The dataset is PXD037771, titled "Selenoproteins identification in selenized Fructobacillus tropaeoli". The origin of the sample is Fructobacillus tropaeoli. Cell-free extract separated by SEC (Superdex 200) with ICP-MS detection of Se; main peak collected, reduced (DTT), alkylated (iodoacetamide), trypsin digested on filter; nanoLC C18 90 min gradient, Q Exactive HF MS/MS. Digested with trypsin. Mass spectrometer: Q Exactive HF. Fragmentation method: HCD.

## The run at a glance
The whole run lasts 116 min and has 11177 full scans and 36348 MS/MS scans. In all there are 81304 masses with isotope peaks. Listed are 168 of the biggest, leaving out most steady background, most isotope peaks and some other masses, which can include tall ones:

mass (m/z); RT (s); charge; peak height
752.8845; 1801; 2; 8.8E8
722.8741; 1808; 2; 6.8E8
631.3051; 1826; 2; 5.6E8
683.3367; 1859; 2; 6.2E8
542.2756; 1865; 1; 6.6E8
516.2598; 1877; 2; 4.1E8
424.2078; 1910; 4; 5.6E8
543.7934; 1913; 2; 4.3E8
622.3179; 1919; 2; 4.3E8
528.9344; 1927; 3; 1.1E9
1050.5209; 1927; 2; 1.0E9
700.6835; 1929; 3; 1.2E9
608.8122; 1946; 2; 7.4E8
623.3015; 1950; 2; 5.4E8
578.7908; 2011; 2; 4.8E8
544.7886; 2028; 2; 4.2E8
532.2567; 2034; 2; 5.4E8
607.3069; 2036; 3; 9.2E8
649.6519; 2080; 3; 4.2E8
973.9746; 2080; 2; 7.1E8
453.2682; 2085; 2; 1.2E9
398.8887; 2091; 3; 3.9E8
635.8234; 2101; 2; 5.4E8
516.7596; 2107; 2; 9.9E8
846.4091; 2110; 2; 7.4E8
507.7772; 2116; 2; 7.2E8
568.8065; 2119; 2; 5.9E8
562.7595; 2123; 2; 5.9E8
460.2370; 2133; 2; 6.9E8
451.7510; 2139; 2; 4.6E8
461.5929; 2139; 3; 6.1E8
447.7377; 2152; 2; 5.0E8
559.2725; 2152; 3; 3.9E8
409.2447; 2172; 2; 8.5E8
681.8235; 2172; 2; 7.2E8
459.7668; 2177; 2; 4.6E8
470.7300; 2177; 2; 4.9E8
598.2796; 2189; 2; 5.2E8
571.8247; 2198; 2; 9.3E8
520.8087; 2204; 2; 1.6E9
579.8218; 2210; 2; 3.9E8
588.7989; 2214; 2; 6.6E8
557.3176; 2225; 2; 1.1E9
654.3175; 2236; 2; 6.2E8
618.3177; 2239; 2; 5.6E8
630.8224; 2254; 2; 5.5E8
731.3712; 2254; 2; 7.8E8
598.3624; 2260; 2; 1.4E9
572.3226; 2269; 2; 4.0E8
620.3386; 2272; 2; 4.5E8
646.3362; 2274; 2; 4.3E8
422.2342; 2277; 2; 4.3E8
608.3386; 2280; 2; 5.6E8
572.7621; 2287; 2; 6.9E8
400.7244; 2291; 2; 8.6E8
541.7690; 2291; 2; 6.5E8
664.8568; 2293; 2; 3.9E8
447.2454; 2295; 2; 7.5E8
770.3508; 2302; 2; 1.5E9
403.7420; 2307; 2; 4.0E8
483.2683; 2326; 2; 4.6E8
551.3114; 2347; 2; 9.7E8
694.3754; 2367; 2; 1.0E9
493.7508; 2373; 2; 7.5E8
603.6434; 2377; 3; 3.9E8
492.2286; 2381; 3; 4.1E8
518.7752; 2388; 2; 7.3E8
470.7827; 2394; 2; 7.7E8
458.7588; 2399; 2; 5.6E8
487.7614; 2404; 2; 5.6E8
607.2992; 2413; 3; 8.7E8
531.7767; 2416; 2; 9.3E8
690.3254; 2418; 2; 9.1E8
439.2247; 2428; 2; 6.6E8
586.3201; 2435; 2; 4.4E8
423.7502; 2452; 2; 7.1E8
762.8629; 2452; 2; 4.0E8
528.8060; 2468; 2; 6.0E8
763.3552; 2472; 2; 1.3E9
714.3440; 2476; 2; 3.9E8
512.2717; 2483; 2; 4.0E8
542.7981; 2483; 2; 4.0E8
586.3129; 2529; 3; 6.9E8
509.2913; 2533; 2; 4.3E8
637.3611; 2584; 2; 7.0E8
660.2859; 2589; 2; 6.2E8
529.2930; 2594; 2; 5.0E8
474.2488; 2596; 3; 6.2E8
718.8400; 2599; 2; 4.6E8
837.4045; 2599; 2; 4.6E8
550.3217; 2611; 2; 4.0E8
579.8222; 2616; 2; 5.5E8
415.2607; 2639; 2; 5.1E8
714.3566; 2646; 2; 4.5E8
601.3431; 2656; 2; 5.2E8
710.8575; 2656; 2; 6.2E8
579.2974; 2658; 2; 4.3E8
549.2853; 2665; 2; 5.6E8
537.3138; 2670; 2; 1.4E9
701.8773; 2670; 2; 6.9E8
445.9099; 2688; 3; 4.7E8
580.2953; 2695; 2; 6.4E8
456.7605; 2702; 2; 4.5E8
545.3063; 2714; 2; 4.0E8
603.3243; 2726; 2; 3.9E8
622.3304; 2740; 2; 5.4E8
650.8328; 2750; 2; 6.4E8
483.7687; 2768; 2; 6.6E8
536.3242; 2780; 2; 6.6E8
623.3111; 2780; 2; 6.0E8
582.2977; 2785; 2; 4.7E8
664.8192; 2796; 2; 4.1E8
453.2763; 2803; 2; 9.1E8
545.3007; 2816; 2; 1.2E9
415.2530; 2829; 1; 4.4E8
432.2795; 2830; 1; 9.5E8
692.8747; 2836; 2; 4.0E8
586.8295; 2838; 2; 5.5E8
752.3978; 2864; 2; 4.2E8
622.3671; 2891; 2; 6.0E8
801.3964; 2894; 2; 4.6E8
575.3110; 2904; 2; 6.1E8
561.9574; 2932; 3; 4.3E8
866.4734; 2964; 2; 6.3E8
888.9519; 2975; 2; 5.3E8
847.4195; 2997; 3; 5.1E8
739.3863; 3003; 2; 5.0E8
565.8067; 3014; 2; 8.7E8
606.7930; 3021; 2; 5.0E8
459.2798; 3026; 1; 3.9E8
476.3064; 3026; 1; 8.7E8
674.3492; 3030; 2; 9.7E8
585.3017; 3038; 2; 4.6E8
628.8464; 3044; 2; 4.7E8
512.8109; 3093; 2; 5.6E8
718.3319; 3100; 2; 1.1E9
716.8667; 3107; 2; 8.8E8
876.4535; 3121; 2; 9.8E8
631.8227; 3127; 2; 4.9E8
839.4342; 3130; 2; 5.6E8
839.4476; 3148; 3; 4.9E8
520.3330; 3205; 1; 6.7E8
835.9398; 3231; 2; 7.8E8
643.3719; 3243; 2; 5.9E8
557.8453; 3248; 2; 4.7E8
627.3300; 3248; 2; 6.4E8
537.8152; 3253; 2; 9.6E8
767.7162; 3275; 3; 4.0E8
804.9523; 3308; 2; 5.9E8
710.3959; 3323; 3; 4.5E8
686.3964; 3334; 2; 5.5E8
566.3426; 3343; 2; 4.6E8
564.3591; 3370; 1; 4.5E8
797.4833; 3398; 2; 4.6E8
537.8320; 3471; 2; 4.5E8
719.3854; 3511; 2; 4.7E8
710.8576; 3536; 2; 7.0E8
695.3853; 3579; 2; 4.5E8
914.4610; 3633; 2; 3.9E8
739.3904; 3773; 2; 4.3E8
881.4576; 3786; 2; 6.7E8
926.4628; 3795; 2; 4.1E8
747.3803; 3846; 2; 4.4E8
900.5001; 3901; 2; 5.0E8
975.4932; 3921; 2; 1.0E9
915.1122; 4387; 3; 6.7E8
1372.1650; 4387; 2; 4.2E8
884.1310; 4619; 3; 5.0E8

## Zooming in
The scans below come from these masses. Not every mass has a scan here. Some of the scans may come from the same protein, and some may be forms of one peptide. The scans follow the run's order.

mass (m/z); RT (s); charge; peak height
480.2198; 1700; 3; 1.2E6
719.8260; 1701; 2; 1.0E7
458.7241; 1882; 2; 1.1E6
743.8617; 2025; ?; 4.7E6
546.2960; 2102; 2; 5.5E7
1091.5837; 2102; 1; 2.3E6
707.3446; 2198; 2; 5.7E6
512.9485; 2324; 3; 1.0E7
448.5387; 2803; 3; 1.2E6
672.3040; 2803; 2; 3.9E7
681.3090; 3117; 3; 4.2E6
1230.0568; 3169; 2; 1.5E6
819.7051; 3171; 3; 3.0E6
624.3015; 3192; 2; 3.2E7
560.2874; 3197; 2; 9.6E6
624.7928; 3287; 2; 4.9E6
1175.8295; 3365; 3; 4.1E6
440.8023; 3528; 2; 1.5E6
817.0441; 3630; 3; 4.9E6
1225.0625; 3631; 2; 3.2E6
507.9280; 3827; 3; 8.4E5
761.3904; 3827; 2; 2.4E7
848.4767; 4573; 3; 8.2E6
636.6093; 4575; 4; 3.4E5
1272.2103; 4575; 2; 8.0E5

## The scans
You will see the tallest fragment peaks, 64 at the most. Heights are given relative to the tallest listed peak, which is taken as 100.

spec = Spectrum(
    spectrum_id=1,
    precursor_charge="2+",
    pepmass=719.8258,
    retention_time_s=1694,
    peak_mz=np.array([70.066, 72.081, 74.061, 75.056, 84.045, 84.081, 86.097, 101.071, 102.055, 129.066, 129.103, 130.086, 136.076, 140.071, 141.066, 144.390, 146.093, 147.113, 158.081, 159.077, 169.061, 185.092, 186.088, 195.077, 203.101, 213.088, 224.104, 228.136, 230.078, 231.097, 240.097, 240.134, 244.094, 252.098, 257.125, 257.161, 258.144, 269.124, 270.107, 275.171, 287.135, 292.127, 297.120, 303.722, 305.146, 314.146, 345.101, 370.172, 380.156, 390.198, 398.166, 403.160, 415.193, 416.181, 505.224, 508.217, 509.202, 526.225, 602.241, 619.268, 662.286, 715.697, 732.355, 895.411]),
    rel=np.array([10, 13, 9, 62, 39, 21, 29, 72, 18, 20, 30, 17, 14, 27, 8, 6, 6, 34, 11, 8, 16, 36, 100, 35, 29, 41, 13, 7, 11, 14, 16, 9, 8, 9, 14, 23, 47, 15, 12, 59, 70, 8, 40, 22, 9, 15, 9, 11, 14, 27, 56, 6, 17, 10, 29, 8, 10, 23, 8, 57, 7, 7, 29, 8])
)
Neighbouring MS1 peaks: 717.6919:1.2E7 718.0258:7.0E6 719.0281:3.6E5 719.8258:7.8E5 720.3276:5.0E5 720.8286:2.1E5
Sequences that fit:
1) ETGQQYLNDDQK 99%
From: Glucan-binding domain (YG repeat) (R53137_KAKDMLNK_00481, A0ABM9MR43)
Annotation: T immonium 74.061 | E-18 immonium 84.045 | K-17 immonium 84.081 | L/I immonium 86.097 | Q immonium 101.071 | a1 102.055 | y1-18 129.103 | y1-17 130.086 | Y immonium 136.076 | y1 147.113 | a2 203.101 | b2-18 213.088 | b2 231.097 | y2-18 257.161 | y2-17 258.144 | int TGQ-18 269.124 | b3-18 270.107 | y2 275.171 | int TGQ 287.135 | int GQQ 314.146 | int NDD 345.101 | y3 390.198 | b4-18 398.166 | int TGQQ 415.193 | b4 416.181 | y4 505.224 | b5-18 526.225 | y5-17 602.241 | y5 619.268 | y6 732.355 | y7 895.411

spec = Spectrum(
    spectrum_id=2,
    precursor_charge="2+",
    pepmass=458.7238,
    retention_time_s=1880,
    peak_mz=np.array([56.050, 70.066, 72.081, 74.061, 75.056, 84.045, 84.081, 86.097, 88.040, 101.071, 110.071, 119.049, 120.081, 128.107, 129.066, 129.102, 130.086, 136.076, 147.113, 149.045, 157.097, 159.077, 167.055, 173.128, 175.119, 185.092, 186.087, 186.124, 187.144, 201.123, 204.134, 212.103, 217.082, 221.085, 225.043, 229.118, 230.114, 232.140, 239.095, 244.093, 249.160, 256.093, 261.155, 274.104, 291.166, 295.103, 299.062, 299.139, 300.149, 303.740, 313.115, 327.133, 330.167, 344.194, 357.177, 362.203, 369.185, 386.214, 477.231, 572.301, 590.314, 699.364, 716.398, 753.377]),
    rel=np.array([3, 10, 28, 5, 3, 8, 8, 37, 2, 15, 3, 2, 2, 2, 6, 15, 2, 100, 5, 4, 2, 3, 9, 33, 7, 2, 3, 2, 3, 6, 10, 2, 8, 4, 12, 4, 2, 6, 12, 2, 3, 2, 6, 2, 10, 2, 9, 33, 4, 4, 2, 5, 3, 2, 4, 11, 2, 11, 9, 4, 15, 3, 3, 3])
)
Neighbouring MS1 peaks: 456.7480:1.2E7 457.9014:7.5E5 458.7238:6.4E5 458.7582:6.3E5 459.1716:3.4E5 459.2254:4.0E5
Sequences that fit:
1) YYIDASGK 99%
From: Glucan-binding domain (YG repeat) (R53137_KAKDMLNK_00481, A0ABM9MR43)
Annotation: K-17 immonium 84.081 | L/I immonium 86.097 | D immonium 88.040 | y1-18 129.102 | y1-17 130.086 | Y immonium 136.076 | y1 147.113 | int AS 159.077 | y2-18 186.124 | int ID-28 201.123 | y2 204.134 | int ID 229.118 | y5-18^2 230.114 | int DAS-18 256.093 | int DAS 274.104 | y3 291.166 | a2 299.139 | b2 327.133 | y4-18 344.194 | y4 362.203 | y5 477.231 | y6-18 572.301 | y6 590.314 | y7 753.377

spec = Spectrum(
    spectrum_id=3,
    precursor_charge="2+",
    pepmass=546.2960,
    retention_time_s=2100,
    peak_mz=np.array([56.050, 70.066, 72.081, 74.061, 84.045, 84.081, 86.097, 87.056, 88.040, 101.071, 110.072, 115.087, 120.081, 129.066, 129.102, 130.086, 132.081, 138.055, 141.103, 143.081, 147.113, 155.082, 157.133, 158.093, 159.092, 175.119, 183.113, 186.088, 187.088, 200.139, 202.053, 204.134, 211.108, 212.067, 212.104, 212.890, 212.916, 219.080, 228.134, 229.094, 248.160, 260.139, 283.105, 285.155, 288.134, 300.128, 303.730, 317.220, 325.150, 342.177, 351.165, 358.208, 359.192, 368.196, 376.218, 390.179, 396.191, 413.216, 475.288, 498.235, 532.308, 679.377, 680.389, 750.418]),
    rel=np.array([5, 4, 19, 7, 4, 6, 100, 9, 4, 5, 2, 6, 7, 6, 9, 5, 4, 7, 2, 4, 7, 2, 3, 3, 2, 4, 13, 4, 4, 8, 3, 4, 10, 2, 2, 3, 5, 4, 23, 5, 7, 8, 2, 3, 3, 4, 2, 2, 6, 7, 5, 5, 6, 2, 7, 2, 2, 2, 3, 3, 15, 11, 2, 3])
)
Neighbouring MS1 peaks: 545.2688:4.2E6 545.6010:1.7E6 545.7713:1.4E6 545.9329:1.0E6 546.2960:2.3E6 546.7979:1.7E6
Sequences that fit:
1) LNNAFGVQTK 99%
From: Glucan-binding domain (YG repeat) (R53137_KAKDMLNK_00481, A0ABM9MR43)
Annotation: V immonium 72.081 | T immonium 74.061 | Q-17 immonium 84.045 | K-17 immonium 84.081 | L/I immonium 86.097 | N immonium 87.056 | Q immonium 101.071 | F immonium 120.081 | y1-18 129.102 | y1-17 130.086 | y1 147.113 | int NA-28 158.093 | int NA 186.088 | a2 200.139 | b2-17 211.108 | b2 228.134 | int NN 229.094 | y2 248.160 | int GVQ 285.155 | int NNA 300.128 | b3-17 325.150 | b3 342.177 | y3-18 358.208 | y3-17 359.192 | y3 376.218 | int NAFG 390.179 | b4-17 396.191 | b4 413.216 | y4 475.288 | y5 532.308 | y6 679.377 | y7 750.418

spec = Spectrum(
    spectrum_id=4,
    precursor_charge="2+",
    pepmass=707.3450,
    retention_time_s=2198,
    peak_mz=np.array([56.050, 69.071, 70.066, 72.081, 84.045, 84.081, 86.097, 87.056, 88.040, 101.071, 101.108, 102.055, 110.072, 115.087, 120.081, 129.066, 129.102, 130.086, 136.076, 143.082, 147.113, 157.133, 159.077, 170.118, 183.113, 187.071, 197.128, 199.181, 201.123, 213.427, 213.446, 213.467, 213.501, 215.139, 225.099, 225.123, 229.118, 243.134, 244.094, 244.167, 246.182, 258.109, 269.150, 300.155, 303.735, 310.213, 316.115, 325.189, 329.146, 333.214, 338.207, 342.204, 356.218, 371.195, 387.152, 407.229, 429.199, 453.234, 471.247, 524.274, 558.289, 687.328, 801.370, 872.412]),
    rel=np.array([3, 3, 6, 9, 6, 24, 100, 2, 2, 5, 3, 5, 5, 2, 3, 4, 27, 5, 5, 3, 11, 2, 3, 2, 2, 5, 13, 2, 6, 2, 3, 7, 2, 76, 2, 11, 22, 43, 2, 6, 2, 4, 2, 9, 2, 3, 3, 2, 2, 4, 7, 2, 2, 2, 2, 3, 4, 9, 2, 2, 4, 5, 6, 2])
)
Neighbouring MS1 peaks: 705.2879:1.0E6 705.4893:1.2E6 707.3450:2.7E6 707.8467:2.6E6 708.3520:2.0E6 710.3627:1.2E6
Sequences that fit: no peptide assigned

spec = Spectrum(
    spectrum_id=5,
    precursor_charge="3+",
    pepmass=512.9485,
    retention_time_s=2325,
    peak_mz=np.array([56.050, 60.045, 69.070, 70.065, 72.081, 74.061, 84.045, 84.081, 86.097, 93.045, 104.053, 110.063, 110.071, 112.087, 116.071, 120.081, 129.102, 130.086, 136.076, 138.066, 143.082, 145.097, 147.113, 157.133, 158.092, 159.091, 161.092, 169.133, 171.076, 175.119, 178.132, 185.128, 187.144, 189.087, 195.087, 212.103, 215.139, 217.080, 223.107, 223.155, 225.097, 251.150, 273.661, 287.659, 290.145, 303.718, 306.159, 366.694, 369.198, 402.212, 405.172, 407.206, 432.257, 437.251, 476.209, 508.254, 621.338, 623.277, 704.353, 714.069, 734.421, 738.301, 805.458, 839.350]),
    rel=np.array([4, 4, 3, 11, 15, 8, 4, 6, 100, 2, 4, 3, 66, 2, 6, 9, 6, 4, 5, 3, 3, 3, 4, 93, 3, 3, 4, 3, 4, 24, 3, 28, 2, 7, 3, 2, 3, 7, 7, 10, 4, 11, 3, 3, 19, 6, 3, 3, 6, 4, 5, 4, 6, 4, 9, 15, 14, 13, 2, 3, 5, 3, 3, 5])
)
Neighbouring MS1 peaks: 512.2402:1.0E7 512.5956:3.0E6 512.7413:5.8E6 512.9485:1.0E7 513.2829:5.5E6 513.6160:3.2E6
Sequences that fit:
1) HLVSHGTAIITTMR 99%
From: Multidrug transport protein (FTRO_0030950, A0A3F3GYS8)
Annotation: S immonium 60.045 | V immonium 72.081 | T immonium 74.061 | L/I immonium 86.097 | M immonium 104.053 | H immonium 110.071 | R-17 immonium 112.087 | int AI-28 157.133 | y1-17 158.092 | y1 175.119 | int AI 185.128 | int IT-28 187.144 | int HG 195.087 | int IT 215.139 | a2 223.155 | int SH 225.097 | b2 251.150 | b5^2 287.659 | y2 306.159 | b7^2 366.694 | b8^2 402.212 | y3 407.206 | b4 437.251 | y4 508.254 | y5 621.338 | y6 734.421 | y7 805.458

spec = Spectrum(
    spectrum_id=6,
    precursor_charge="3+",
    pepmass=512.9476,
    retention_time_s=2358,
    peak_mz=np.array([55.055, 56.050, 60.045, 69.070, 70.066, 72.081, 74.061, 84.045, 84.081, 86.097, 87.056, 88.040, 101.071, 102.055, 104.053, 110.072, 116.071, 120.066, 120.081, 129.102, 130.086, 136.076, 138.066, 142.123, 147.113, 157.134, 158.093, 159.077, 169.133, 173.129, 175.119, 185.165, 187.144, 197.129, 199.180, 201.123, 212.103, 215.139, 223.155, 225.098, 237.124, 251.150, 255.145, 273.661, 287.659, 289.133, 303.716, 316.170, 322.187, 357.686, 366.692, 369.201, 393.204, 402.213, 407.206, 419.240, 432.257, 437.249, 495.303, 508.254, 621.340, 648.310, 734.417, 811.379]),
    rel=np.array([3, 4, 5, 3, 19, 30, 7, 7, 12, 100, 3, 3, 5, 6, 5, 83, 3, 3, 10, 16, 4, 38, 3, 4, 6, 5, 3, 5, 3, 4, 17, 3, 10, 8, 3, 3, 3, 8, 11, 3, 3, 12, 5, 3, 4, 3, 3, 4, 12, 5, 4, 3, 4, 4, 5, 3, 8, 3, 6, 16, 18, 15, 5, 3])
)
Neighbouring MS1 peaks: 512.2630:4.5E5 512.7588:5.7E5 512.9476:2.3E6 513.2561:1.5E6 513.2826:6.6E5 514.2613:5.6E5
Same precursor as scan 5. Shared peaks include that scan's b5^2, b7^2, b8^2, y1, y3, y4, y5 and y6.
Sequences that fit:
1) HLVSHGTAIITTMR 99%
From: Multidrug transport protein (FTRO_0030950, A0A3F3GYS8)
Annotation: S immonium 60.045 | V immonium 72.081 | T immonium 74.061 | L/I immonium 86.097 | M immonium 104.053 | H immonium 110.072 | y1-17 158.093 | int GT 159.077 | y1 175.119 | int IT-28 187.144 | int IT-18 197.129 | int IT 215.139 | a2 223.155 | int SH 225.098 | b2 251.150 | b5^2 287.659 | y2-17 289.133 | b6^2 316.170 | b7-18^2 357.686 | b7^2 366.692 | b8-18^2 393.204 | b8^2 402.213 | y3 407.206 | b4-18 419.240 | b4 437.249 | y4 508.254 | y5 621.340 | y6 734.417

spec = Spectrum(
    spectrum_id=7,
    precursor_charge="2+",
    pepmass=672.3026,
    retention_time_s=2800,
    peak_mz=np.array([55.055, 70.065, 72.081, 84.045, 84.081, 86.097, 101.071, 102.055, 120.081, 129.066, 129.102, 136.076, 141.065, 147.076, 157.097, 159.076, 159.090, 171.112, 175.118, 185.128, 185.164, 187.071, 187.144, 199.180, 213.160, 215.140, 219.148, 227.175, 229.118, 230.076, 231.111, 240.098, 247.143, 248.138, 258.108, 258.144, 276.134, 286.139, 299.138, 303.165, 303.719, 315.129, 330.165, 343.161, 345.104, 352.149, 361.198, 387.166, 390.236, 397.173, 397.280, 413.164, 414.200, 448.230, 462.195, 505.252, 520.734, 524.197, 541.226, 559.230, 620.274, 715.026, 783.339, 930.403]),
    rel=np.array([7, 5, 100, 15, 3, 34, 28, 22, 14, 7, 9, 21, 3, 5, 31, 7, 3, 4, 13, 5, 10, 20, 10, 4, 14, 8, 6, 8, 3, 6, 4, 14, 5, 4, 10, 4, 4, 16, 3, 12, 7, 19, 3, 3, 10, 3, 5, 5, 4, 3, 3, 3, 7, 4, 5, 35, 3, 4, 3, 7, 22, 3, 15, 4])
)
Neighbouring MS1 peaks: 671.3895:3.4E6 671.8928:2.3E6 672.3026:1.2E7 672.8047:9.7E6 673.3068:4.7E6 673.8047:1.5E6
Sequences that fit:
1) VGEQFYDGSWR 99%
From: Glucan-binding domain (YG repeat) (R53137_KAKDMLNK_00481, A0ABM9MR43)
Annotation: V immonium 72.081 | E-18 immonium 84.045 | Q immonium 101.071 | E immonium 102.055 | F immonium 120.081 | a2 129.102 | Y immonium 136.076 | b2 157.097 | int GE-28 159.076 | W immonium 159.090 | y1 175.118 | int GE 187.071 | int EQ-18 240.098 | int QF-28 248.138 | int EQ 258.108 | a3 258.144 | int QF 276.134 | b3 286.139 | int GEQ 315.129 | y2 361.198 | b4-17 397.173 | b4 414.200 | y3 448.230 | int GEQF 462.195 | y4 505.252 | y8-18^2 520.734 | y5 620.274 | y6 783.339 | y7 930.403

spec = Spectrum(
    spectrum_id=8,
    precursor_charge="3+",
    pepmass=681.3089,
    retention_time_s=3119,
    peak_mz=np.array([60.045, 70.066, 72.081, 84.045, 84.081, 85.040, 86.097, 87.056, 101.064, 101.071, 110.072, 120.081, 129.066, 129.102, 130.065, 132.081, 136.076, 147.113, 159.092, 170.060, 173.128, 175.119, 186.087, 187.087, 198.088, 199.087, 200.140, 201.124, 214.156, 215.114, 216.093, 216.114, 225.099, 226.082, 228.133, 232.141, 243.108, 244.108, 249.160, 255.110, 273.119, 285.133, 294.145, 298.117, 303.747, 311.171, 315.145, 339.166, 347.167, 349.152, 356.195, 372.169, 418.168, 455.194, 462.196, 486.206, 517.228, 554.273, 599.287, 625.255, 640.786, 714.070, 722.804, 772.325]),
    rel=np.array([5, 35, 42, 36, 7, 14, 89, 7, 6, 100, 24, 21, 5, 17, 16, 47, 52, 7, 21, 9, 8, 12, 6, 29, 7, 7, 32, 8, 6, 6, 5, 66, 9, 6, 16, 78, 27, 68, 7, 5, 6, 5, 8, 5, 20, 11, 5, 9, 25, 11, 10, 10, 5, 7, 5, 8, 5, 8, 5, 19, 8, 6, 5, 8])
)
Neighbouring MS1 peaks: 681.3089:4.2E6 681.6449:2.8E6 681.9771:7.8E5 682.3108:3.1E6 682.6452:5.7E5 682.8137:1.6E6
Sequences that fit:
1) GWQNIYGQSVHFYDDGR 99%
From: Glucan-binding domain (YG repeat) (R53137_KAKDMLNK_00481, A0ABM9MR43)
Annotation: S immonium 60.045 | V immonium 72.081 | Q-17 immonium 84.045 | L/I immonium 86.097 | N immonium 87.056 | Q immonium 101.071 | H immonium 110.072 | F immonium 120.081 | Y immonium 136.076 | W immonium 159.092 | y1 175.119 | int GQ 186.087 | int NI-28 200.140 | y2-17 215.114 | a2 216.114 | int NI 228.133 | y2 232.141 | int QN 243.108 | b2 244.108 | int GQS-18 255.110 | int GQS 273.119 | int HF 285.133 | int WQ 315.145 | y3 347.167 | int YGQ 349.152 | int QNI 356.195 | b3 372.169 | y7^2 455.194 | y4 462.196 | b4 486.206 | b5 599.287 | y5 625.255 | y11^2 640.786 | y6 772.325

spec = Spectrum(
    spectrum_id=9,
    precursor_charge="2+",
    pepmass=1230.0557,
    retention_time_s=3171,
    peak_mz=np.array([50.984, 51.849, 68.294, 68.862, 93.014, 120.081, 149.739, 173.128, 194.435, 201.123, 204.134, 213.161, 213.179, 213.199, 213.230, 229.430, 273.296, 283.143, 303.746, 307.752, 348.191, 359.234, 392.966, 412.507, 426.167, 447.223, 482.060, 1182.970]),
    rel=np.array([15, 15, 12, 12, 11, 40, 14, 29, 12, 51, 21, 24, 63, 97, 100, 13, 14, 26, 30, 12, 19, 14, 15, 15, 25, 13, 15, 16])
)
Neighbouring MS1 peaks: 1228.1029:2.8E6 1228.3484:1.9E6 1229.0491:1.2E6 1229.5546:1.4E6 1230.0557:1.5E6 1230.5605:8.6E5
Sequences that fit:
1) TVFYDYTSGQMLYGQQQDQGK via the M+2 peak 55%
2) none of these 45%
From: Glucan-binding domain (YG repeat) (R53137_KAKDMLNK_00481, A0ABM9MR43), if the peptide is right
Annotation: F immonium 120.081 | a2 173.128 | b2 201.123 | y2 204.134 | b3 348.191 | int FYD 426.167 | y4 447.223

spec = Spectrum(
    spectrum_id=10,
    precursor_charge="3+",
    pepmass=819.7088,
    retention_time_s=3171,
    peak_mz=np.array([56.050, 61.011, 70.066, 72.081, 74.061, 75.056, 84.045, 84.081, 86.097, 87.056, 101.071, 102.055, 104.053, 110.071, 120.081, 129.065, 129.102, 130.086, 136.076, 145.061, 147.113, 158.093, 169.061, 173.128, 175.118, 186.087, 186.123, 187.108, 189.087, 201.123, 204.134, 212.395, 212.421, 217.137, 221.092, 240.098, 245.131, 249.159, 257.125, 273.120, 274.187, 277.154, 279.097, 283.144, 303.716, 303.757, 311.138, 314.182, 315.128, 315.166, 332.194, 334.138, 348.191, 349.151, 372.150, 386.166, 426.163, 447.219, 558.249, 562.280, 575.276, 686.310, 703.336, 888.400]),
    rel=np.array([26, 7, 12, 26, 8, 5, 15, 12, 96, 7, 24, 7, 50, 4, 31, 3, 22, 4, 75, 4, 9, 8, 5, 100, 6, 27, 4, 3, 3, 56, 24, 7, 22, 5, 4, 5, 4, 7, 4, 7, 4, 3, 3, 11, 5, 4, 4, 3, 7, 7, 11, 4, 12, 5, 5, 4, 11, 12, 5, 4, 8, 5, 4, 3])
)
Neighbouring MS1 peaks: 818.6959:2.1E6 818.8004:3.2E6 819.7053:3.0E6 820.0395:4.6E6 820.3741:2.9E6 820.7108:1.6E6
Sequences that fit:
1) TVFYDYTSGQMLYGQQQDQGK 90%
From: Glucan-binding domain (YG repeat) (R53137_KAKDMLNK_00481, A0ABM9MR43)
Annotation: V immonium 72.081 | y1^2 74.061 | Q-17 immonium 84.045 | K-17 immonium 84.081 | L/I immonium 86.097 | Q immonium 101.071 | M immonium 104.053 | F immonium 120.081 | y1-18 129.102 | y1-17 130.086 | Y immonium 136.076 | int SG 145.061 | y1 147.113 | int GQ-28 158.093 | a2 173.128 | int GQ 186.087 | y2-18 186.123 | y2-17 187.108 | int TS 189.087 | b2 201.123 | y2 204.134 | int ML-28 217.137 | int YG 221.092 | int ML 245.131 | int LY-28 249.159 | int QQ 257.125 | int SGQ 273.120 | int LY 277.154 | int YD 279.097 | int FY-28 283.144 | int FY 311.138 | y3-18 314.182 | y3-17 315.166 | y3 332.194 | b3 348.191 | int YGQ 349.151 | int QQD 372.150 | int FYD 426.163 | y4 447.219 | y5-17 558.249 | y5 575.276 | y6-17 686.310 | y6 703.336

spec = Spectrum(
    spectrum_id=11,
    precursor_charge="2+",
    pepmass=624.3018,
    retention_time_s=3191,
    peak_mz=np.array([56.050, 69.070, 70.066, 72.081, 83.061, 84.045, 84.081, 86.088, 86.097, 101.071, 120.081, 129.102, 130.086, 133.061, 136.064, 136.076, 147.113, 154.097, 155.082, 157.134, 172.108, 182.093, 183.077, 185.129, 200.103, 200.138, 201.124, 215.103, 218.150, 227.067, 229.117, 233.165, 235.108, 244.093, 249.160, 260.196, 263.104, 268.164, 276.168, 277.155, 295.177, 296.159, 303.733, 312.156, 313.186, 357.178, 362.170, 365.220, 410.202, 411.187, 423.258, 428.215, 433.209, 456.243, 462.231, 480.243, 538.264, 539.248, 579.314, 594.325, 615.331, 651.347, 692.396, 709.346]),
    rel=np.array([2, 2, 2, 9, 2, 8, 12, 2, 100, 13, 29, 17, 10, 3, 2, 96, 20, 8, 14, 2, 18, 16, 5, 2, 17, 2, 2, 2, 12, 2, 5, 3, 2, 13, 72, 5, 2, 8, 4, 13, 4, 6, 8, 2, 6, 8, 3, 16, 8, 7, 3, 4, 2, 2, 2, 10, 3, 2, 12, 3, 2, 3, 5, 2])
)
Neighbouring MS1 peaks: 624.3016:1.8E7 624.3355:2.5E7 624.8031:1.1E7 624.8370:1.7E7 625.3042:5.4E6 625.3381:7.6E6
Sequences that fit:
1) YLFDDNGYLK 99%
From: Glucan-binding domain (YG repeat) (R53137_KAKDMLNK_00481, A0ABM9MR43)
Annotation: K-17 immonium 84.081 | L/I immonium 86.097 | F immonium 120.081 | y1-18 129.102 | y1-17 130.086 | Y immonium 136.076 | y1 147.113 | int FD-28 235.108 | a2 249.160 | y2 260.196 | int FD 263.104 | b2 277.155 | y3 423.258 | b4 539.248 | y5 594.325 | y6 709.346
Likely interfering peptide: QAIDQIVDFAK, 2+, precursor 624.34. Ions: b2 200.103 | y2 218.150 | b3 313.186 | y3 365.220 | b4 428.215 | y4 480.243 | y5 579.314 | y6 692.396

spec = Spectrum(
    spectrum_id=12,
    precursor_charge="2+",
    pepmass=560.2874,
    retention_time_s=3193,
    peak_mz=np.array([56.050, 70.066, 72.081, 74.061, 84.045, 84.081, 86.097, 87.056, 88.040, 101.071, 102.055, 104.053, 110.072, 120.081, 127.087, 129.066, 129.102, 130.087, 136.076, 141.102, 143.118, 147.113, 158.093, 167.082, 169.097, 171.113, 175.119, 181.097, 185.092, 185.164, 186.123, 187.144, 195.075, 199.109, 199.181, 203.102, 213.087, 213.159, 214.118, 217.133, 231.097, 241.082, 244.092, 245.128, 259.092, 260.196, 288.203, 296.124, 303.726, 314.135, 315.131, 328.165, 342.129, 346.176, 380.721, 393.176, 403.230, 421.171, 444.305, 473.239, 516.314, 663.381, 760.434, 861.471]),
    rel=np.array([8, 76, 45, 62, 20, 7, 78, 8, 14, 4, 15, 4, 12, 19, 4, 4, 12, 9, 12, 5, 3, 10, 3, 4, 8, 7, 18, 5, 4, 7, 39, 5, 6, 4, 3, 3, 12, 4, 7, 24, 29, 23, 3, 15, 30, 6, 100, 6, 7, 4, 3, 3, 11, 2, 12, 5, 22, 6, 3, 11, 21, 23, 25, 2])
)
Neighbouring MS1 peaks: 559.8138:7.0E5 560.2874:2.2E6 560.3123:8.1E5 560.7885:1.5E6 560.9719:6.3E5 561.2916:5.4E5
Sequences that fit:
1) EETPFLDLR 99%
From: Multidrug transport protein (FTRO_0030950, A0A3F3GYS8)
Annotation: P immonium 70.066 | T immonium 74.061 | E-18 immonium 84.045 | L/I immonium 86.097 | D immonium 88.040 | a1 102.055 | F immonium 120.081 | y1-17 158.093 | int TP-28 171.113 | y1 175.119 | int TP-18 181.097 | int TP 199.109 | int PF-28 217.133 | a2 231.097 | b2-18 241.082 | int PF 245.128 | b2 259.092 | y2 288.203 | int TPF-18 328.165 | b3-18 342.129 | int TPF 346.176 | y6^2 380.721 | y3 403.230 | int PFLD 473.239 | y4 516.314 | y5 663.381 | y6 760.434

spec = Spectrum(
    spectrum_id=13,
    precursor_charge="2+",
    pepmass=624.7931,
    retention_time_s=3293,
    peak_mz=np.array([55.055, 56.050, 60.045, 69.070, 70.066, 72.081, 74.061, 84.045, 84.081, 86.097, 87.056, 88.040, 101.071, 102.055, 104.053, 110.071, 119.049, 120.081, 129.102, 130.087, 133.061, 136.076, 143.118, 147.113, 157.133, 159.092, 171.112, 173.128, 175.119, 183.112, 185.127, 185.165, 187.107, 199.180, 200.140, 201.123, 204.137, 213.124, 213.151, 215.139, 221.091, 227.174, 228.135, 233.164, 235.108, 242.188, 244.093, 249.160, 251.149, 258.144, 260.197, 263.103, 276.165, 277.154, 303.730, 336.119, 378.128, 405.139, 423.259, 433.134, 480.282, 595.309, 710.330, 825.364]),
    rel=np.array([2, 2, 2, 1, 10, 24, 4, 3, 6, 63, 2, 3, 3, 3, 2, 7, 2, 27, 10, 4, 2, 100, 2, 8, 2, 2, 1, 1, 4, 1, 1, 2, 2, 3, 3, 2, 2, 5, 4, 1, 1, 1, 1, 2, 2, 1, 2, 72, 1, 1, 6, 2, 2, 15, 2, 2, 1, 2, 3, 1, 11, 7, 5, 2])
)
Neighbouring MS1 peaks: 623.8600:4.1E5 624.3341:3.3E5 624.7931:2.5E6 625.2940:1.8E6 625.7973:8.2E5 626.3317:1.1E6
Compared with scan 11, this peptide measures about 0.98 Da heavier. Recurring here: that scan's b2, y1, y2 and y3. Moved by the same mass: scan 11's y5 to 595.309, y6 to 710.330.
Sequences that fit:
1) YLFDDN[Deamidated]GYLK 99%
From: Glucan-binding domain (YG repeat) (R53137_KAKDMLNK_00481, A0ABM9MR43)
Annotation: K-17 immonium 84.081 | L/I immonium 86.097 | D immonium 88.040 | F immonium 120.081 | y1-18 129.102 | y1-17 130.087 | Y immonium 136.076 | y1 147.113 | int GY 221.091 | int FD-28 235.108 | y2-18 242.188 | a2 249.160 | y2 260.197 | int FD 263.103 | b2 277.154 | int N[Deamidated]GY 336.119 | int FDD 378.128 | y3 423.259 | y4 480.282 | y5 595.309 | y6 710.330 | y7 825.364

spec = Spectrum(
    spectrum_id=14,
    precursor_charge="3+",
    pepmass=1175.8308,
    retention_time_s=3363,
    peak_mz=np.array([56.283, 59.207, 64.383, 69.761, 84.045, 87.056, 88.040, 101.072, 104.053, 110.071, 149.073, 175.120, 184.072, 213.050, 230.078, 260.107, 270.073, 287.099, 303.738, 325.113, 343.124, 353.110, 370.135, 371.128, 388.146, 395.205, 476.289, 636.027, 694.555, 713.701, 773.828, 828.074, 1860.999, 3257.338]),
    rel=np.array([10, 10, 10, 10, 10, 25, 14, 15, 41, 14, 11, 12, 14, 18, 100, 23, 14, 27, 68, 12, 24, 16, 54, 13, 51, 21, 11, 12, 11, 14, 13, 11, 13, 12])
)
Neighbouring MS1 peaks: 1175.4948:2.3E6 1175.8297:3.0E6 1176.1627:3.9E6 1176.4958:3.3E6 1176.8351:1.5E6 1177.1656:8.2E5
Sequences that fit:
1) NDGTMQYNQQDDQGHWYLFDANTGAMQYGR via the M+1 peak 55%
2) none of these 45%
From: Glucan-binding domain (YG repeat) (R53137_KAKDMLNK_00481, A0ABM9MR43), if the peptide is right
Annotation: Q-17 immonium 84.045 | a1 87.056 | D immonium 88.040 | Q immonium 101.072 | M immonium 104.053 | H immonium 110.071 | y1 175.120 | b2-17 213.050 | b2 230.078 | int MQ 260.107 | b3-17 270.073 | b3 287.099 | b4-18 370.135 | b4 388.146 | y3 395.205

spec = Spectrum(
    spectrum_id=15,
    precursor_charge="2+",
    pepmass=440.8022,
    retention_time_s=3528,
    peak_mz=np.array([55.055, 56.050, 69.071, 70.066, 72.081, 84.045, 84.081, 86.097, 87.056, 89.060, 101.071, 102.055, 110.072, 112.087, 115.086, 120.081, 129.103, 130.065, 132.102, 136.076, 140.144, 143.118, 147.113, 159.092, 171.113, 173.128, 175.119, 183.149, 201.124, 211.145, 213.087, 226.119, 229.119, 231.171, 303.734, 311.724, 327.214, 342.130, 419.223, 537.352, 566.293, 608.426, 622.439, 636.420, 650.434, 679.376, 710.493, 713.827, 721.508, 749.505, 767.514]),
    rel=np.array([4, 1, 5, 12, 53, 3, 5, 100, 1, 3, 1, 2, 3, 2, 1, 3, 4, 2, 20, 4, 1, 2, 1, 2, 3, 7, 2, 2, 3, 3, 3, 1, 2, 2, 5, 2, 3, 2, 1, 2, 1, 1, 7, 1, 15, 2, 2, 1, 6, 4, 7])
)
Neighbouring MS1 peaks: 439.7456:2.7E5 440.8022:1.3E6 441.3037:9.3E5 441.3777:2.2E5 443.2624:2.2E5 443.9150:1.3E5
Sequences that fit:
1) IGLRPLVL 95%
From: Multidrug transport protein (FTRO_0030950, A0A3F3GYS8)
Annotation: P immonium 70.066 | V immonium 72.081 | L/I immonium 86.097 | R-17 immonium 112.087 | y1 132.102 | a2 143.118 | b2 171.113 | int PL-28 183.149 | int PL 211.145 | y2 231.171 | int GLR 327.214 | b5 537.352 | a6 622.439 | b6 650.434 | y6 710.493 | a7 721.508 | b7 749.505 | y7 767.514

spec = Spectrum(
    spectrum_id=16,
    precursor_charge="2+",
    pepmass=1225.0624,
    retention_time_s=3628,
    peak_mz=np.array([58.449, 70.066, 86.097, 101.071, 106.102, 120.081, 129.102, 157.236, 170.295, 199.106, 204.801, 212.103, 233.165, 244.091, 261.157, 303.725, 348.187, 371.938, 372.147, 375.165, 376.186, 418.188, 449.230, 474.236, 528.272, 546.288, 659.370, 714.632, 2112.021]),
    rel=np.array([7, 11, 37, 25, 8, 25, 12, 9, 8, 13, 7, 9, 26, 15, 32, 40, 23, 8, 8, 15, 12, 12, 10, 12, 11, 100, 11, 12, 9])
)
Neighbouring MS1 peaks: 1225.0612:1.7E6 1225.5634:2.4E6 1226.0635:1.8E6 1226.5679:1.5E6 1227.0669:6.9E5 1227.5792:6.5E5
Sequences that fit:
1) LFDQQSGQMEYGMQFLPTSNK 90%
From: Glucan-binding domain (YG repeat) (R53137_KAKDMLNK_00481, A0ABM9MR43)
Annotation: P immonium 70.066 | L/I immonium 86.097 | Q immonium 101.071 | F immonium 120.081 | y1-18 129.102 | int PT 199.106 | a2 233.165 | int DQ 244.091 | b2 261.157 | y3 348.187 | b3 376.186 | y4 449.230 | y5-18 528.272 | y5 546.288 | y6 659.370

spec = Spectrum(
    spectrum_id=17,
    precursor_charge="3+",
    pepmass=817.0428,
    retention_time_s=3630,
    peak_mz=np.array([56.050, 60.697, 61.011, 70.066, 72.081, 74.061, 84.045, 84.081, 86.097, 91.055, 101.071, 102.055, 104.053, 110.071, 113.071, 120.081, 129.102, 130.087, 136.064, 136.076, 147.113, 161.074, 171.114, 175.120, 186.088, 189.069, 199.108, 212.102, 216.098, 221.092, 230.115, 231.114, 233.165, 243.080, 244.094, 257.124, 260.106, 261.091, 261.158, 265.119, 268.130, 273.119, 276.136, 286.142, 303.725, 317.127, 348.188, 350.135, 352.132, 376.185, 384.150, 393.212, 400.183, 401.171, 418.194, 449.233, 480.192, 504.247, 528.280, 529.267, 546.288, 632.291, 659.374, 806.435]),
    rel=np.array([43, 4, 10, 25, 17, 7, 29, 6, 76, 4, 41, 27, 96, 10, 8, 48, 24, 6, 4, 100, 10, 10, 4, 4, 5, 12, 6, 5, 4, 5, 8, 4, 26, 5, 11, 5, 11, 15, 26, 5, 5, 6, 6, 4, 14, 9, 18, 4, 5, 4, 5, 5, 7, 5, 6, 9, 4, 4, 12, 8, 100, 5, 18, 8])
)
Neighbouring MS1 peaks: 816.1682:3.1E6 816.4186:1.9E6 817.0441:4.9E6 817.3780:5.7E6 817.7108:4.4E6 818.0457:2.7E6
Same neutral mass as scan 16, in a different charge state and at about the same time. Recurring here: that scan's b2, b3, y3, y4, y5 and y6.
Sequences that fit:
1) LFDQQSGQMEYGMQFLPTSNK 90%
From: Glucan-binding domain (YG repeat) (R53137_KAKDMLNK_00481, A0ABM9MR43)
Annotation: P immonium 70.066 | y1^2 74.061 | E-18 immonium 84.045 | K-17 immonium 84.081 | L/I immonium 86.097 | Q immonium 101.071 | E immonium 102.055 | M immonium 104.053 | F immonium 120.081 | y1-18 129.102 | y1-17 130.087 | Y immonium 136.076 | y1 147.113 | int GM-28 161.074 | int PT-28 171.114 | int GQ 186.088 | int GM 189.069 | int PT 199.108 | int QS 216.098 | int YG 221.092 | a2 233.165 | int ME-18 243.080 | int DQ 244.094 | int QQ 257.124 | int QM 260.106 | int ME 261.091 | b2 261.158 | int PTS-18 268.130 | int QSG 273.119 | int QF 276.136 | int PTS 286.142 | int GQM 317.127 | y3 348.188 | int EYG 350.135 | int YGM 352.132 | b3 376.185 | int PTSN 400.183 | y4 449.233 | int YGMQ 480.192 | b4 504.247 | y5-18 528.280 | y5-17 529.267 | y5 546.288 | y6 659.374 | y7 806.435

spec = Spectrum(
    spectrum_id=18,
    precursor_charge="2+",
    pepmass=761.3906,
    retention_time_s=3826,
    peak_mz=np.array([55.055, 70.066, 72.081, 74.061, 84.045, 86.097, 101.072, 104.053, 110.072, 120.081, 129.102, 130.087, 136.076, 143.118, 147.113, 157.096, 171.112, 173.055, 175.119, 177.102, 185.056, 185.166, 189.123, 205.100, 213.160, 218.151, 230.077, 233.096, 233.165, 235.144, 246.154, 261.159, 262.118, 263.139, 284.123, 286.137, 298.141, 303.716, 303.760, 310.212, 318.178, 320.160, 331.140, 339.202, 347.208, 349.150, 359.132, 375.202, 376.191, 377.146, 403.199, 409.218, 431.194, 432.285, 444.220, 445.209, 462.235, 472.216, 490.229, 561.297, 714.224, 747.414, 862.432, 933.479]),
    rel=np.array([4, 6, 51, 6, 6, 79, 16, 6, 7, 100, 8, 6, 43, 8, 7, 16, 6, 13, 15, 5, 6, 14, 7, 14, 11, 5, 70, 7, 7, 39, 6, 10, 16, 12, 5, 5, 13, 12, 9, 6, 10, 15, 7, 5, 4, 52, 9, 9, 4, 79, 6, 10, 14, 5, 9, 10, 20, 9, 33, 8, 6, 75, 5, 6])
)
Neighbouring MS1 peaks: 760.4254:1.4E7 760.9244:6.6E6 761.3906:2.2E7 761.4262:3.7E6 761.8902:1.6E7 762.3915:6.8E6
Sequences that fit:
1) DGGFLVADPLQYAR 99%
From: Glucan-binding domain (YG repeat) (R53137_KAKDMLNK_00481, A0ABM9MR43)
Annotation: P immonium 70.066 | V immonium 72.081 | Q-17 immonium 84.045 | L/I immonium 86.097 | Q immonium 101.072 | F immonium 120.081 | Y immonium 136.076 | int VA-28 143.118 | int VA 171.112 | b2 173.055 | y1 175.119 | int LV-28 185.166 | int LV 213.160 | b3 230.077 | int FL-28 233.165 | y2 246.154 | int FL 261.159 | int GGF 262.118 | int ADP 284.123 | int VAD 286.137 | int PLQ 339.202 | a4 349.150 | b4-18 359.132 | int GGFL 375.202 | b4 377.146 | y3 409.218 | a5 462.235 | b5-18 472.216 | b5 490.229 | y6 747.414 | y7 862.432 | y8 933.479

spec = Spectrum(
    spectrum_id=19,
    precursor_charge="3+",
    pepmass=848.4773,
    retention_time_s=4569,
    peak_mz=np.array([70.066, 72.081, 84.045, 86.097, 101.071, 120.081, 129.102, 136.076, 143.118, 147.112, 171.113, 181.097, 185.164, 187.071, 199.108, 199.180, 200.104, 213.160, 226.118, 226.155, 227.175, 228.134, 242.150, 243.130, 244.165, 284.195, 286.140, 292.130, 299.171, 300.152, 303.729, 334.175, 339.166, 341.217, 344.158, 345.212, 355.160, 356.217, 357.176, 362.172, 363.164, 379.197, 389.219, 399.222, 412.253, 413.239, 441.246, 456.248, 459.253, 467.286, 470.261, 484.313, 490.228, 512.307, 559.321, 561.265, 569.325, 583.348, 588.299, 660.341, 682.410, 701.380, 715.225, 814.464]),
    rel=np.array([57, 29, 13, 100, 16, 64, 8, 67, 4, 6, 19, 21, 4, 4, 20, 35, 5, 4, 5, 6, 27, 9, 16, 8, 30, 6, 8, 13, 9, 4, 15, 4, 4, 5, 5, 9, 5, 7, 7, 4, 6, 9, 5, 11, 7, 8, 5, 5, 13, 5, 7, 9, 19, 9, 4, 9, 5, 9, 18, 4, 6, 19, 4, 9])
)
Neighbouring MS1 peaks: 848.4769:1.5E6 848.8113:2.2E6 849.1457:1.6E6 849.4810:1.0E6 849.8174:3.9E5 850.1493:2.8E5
Sequences that fit:
1) LLEGVAVGALFPTYQAVILENTPK 99%
From: Multidrug transport protein (FTRO_0030950, A0A3F3GYS8)
Annotation: P immonium 70.066 | V immonium 72.081 | E-18 immonium 84.045 | L/I immonium 86.097 | Q immonium 101.071 | F immonium 120.081 | y1-18 129.102 | Y immonium 136.076 | int VA-28 143.118 | y1 147.112 | int VA 171.113 | int PT-18 181.097 | int VI-28 185.164 | int EG 187.071 | int PT 199.108 | a2 199.180 | int QA 200.104 | int VI 213.160 | y2-18 226.155 | b2 227.175 | int GVA 228.134 | int GAL 242.150 | y2 244.165 | int AVI 284.195 | y5-17^2 286.140 | int YQ 292.130 | int QAV 299.171 | int LEG 300.152 | int LEN-18 339.166 | int VGAL 341.217 | int PTY-18 344.158 | y3 345.212 | b3 356.217 | int LEN 357.176 | int PTY 362.172 | int YQA 363.164 | int GALF 389.219 | y7-17^2 399.222 | int QAVI 412.253 | b4 413.239 | y4-18 441.246 | y4 459.253 | int ILEN 470.261 | a5 484.313 | int PTYQ 490.228 | b5 512.307 | int PTYQA 561.265 | b6 583.348 | y5 588.299 | b7 682.410 | y6 701.380 | y7 814.464

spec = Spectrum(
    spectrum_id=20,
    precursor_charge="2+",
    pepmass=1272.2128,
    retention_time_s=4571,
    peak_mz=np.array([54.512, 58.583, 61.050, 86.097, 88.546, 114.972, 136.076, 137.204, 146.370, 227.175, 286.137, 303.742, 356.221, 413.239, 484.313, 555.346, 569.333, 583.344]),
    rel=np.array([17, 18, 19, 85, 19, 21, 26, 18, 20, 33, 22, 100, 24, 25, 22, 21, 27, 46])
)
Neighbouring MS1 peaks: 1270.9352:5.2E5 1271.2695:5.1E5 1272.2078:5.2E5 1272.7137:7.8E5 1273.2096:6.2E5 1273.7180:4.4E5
Same neutral mass as scan 19, in a different charge state and at about the same time. Recurring here: that scan's b2, b3, b4 and b6.
Sequences that fit:
1) LLEGVAVGALFPTYQAVILENTPK 60%
2) none of these 40%
From: Multidrug transport protein (FTRO_0030950, A0A3F3GYS8), if the peptide is right
Annotation: L/I immonium 86.097 | Y immonium 136.076 | b2 227.175 | b3 356.221 | b4 413.239 | a6 555.346 | b6 583.344

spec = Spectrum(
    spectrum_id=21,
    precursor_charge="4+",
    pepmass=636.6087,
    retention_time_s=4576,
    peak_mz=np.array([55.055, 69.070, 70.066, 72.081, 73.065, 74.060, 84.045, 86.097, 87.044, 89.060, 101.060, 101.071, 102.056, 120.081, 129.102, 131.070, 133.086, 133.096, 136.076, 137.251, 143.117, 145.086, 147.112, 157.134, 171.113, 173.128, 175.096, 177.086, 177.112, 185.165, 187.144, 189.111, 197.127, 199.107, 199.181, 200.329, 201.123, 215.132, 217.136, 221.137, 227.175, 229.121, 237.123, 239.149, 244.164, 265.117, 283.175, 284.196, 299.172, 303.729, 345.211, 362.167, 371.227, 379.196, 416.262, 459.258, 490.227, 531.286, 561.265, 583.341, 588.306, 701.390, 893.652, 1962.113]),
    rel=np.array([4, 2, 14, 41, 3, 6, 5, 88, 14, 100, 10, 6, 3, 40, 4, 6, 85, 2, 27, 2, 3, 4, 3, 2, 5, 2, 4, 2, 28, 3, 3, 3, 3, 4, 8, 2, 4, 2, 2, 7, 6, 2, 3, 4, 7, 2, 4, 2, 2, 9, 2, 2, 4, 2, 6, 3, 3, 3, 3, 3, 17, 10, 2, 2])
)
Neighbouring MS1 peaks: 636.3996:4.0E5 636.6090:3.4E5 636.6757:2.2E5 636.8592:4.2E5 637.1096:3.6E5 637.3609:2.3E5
Same neutral mass as scan 19, at another charge and at about the same time. The peaks in common include that scan's b2, b6, y1, y2, y3, y4, y5 and y6.
Sequences that fit:
1) LLEGVAVGALFPTYQAVILENTPK 90%
From: Multidrug transport protein (FTRO_0030950, A0A3F3GYS8)
Annotation: P immonium 70.066 | V immonium 72.081 | y1^2 74.060 | E-18 immonium 84.045 | L/I immonium 86.097 | Q immonium 101.071 | E immonium 102.056 | F immonium 120.081 | y1-18 129.102 | Y immonium 136.076 | int VA-28 143.117 | y1 147.112 | int VA 171.113 | int PT 199.107 | a2 199.181 | b2 227.175 | int TY-28 237.123 | y2 244.164 | int TY 265.117 | int AVI 284.196 | int QAV 299.172 | y3 345.211 | int PTY 362.167 | y4 459.258 | int PTYQ 490.227 | int PTYQA 561.265 | b6 583.341 | y5 588.306 | y6 701.390

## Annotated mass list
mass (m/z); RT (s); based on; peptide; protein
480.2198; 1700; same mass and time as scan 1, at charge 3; ETGQQYLNDDQK; Glucan-binding domain (YG repeat) (A0ABM9MR43)
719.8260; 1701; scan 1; ETGQQYLNDDQK; Glucan-binding domain (YG repeat) (A0ABM9MR43)
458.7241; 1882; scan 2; YYIDASGK; Glucan-binding domain (YG repeat) (A0ABM9MR43)
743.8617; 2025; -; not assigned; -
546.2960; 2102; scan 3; LNNAFGVQTK; Glucan-binding domain (YG repeat) (A0ABM9MR43)
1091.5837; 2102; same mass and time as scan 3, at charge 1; LNNAFGVQTK; Glucan-binding domain (YG repeat) (A0ABM9MR43)
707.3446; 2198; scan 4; not assigned; -
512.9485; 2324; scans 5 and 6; HLVSHGTAIITTMR; Multidrug transport protein (A0A3F3GYS8)
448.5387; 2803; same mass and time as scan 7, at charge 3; VGEQFYDGSWR; Glucan-binding domain (YG repeat) (A0ABM9MR43)
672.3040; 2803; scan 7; VGEQFYDGSWR; Glucan-binding domain (YG repeat) (A0ABM9MR43)
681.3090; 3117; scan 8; GWQNIYGQSVHFYDDGR; Glucan-binding domain (YG repeat) (A0ABM9MR43)
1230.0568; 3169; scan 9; TVFYDYTSGQMLYGQQQDQGK via the M+2 peak (uncertain); Glucan-binding domain (YG repeat) (A0ABM9MR43), if the peptide is right
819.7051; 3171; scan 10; TVFYDYTSGQMLYGQQQDQGK; Glucan-binding domain (YG repeat) (A0ABM9MR43)
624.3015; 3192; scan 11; YLFDDNGYLK; Glucan-binding domain (YG repeat) (A0ABM9MR43)
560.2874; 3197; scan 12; EETPFLDLR; Multidrug transport protein (A0A3F3GYS8)
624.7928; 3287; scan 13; YLFDDN[Deamidated]GYLK; Glucan-binding domain (YG repeat) (A0ABM9MR43)
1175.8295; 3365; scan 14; NDGTMQYNQQDDQGHWYLFDANTGAMQYGR via the M+1 peak (uncertain); Glucan-binding domain (YG repeat) (A0ABM9MR43), if the peptide is right
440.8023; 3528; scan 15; IGLRPLVL; Multidrug transport protein (A0A3F3GYS8)
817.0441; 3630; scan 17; LFDQQSGQMEYGMQFLPTSNK; Glucan-binding domain (YG repeat) (A0ABM9MR43)
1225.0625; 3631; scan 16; LFDQQSGQMEYGMQFLPTSNK; Glucan-binding domain (YG repeat) (A0ABM9MR43)
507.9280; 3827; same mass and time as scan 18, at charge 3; DGGFLVADPLQYAR; Glucan-binding domain (YG repeat) (A0ABM9MR43)
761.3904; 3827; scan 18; DGGFLVADPLQYAR; Glucan-binding domain (YG repeat) (A0ABM9MR43)
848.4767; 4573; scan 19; LLEGVAVGALFPTYQAVILENTPK; Multidrug transport protein (A0A3F3GYS8)
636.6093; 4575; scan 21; LLEGVAVGALFPTYQAVILENTPK; Multidrug transport protein (A0A3F3GYS8)
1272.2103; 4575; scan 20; LLEGVAVGALFPTYQAVILENTPK (uncertain); Multidrug transport protein (A0A3F3GYS8), if the peptide is right

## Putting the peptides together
- Scans 1, 2, 3, 7, 8, 10, 11, 13, 16, 17 and 18: 9 peptides of Glucan-binding domain (YG repeat) (R53137_KAKDMLNK_00481, A0ABM9MR43). These scans cover residues 114-121, 134-175, 229-261, 496-512, 600-609 and 656-669 of its 703 residues. Scans 9 and 14 may belong here too.
- Scans 5, 6, 12, 15, 19 and 21: 4 peptides of Multidrug transport protein (FTRO_0030950, A0A3F3GYS8). These scans cover residues 105-128, 246-254, 322-329 and 382-395 of its 450 residues. Scan 20 may belong here too.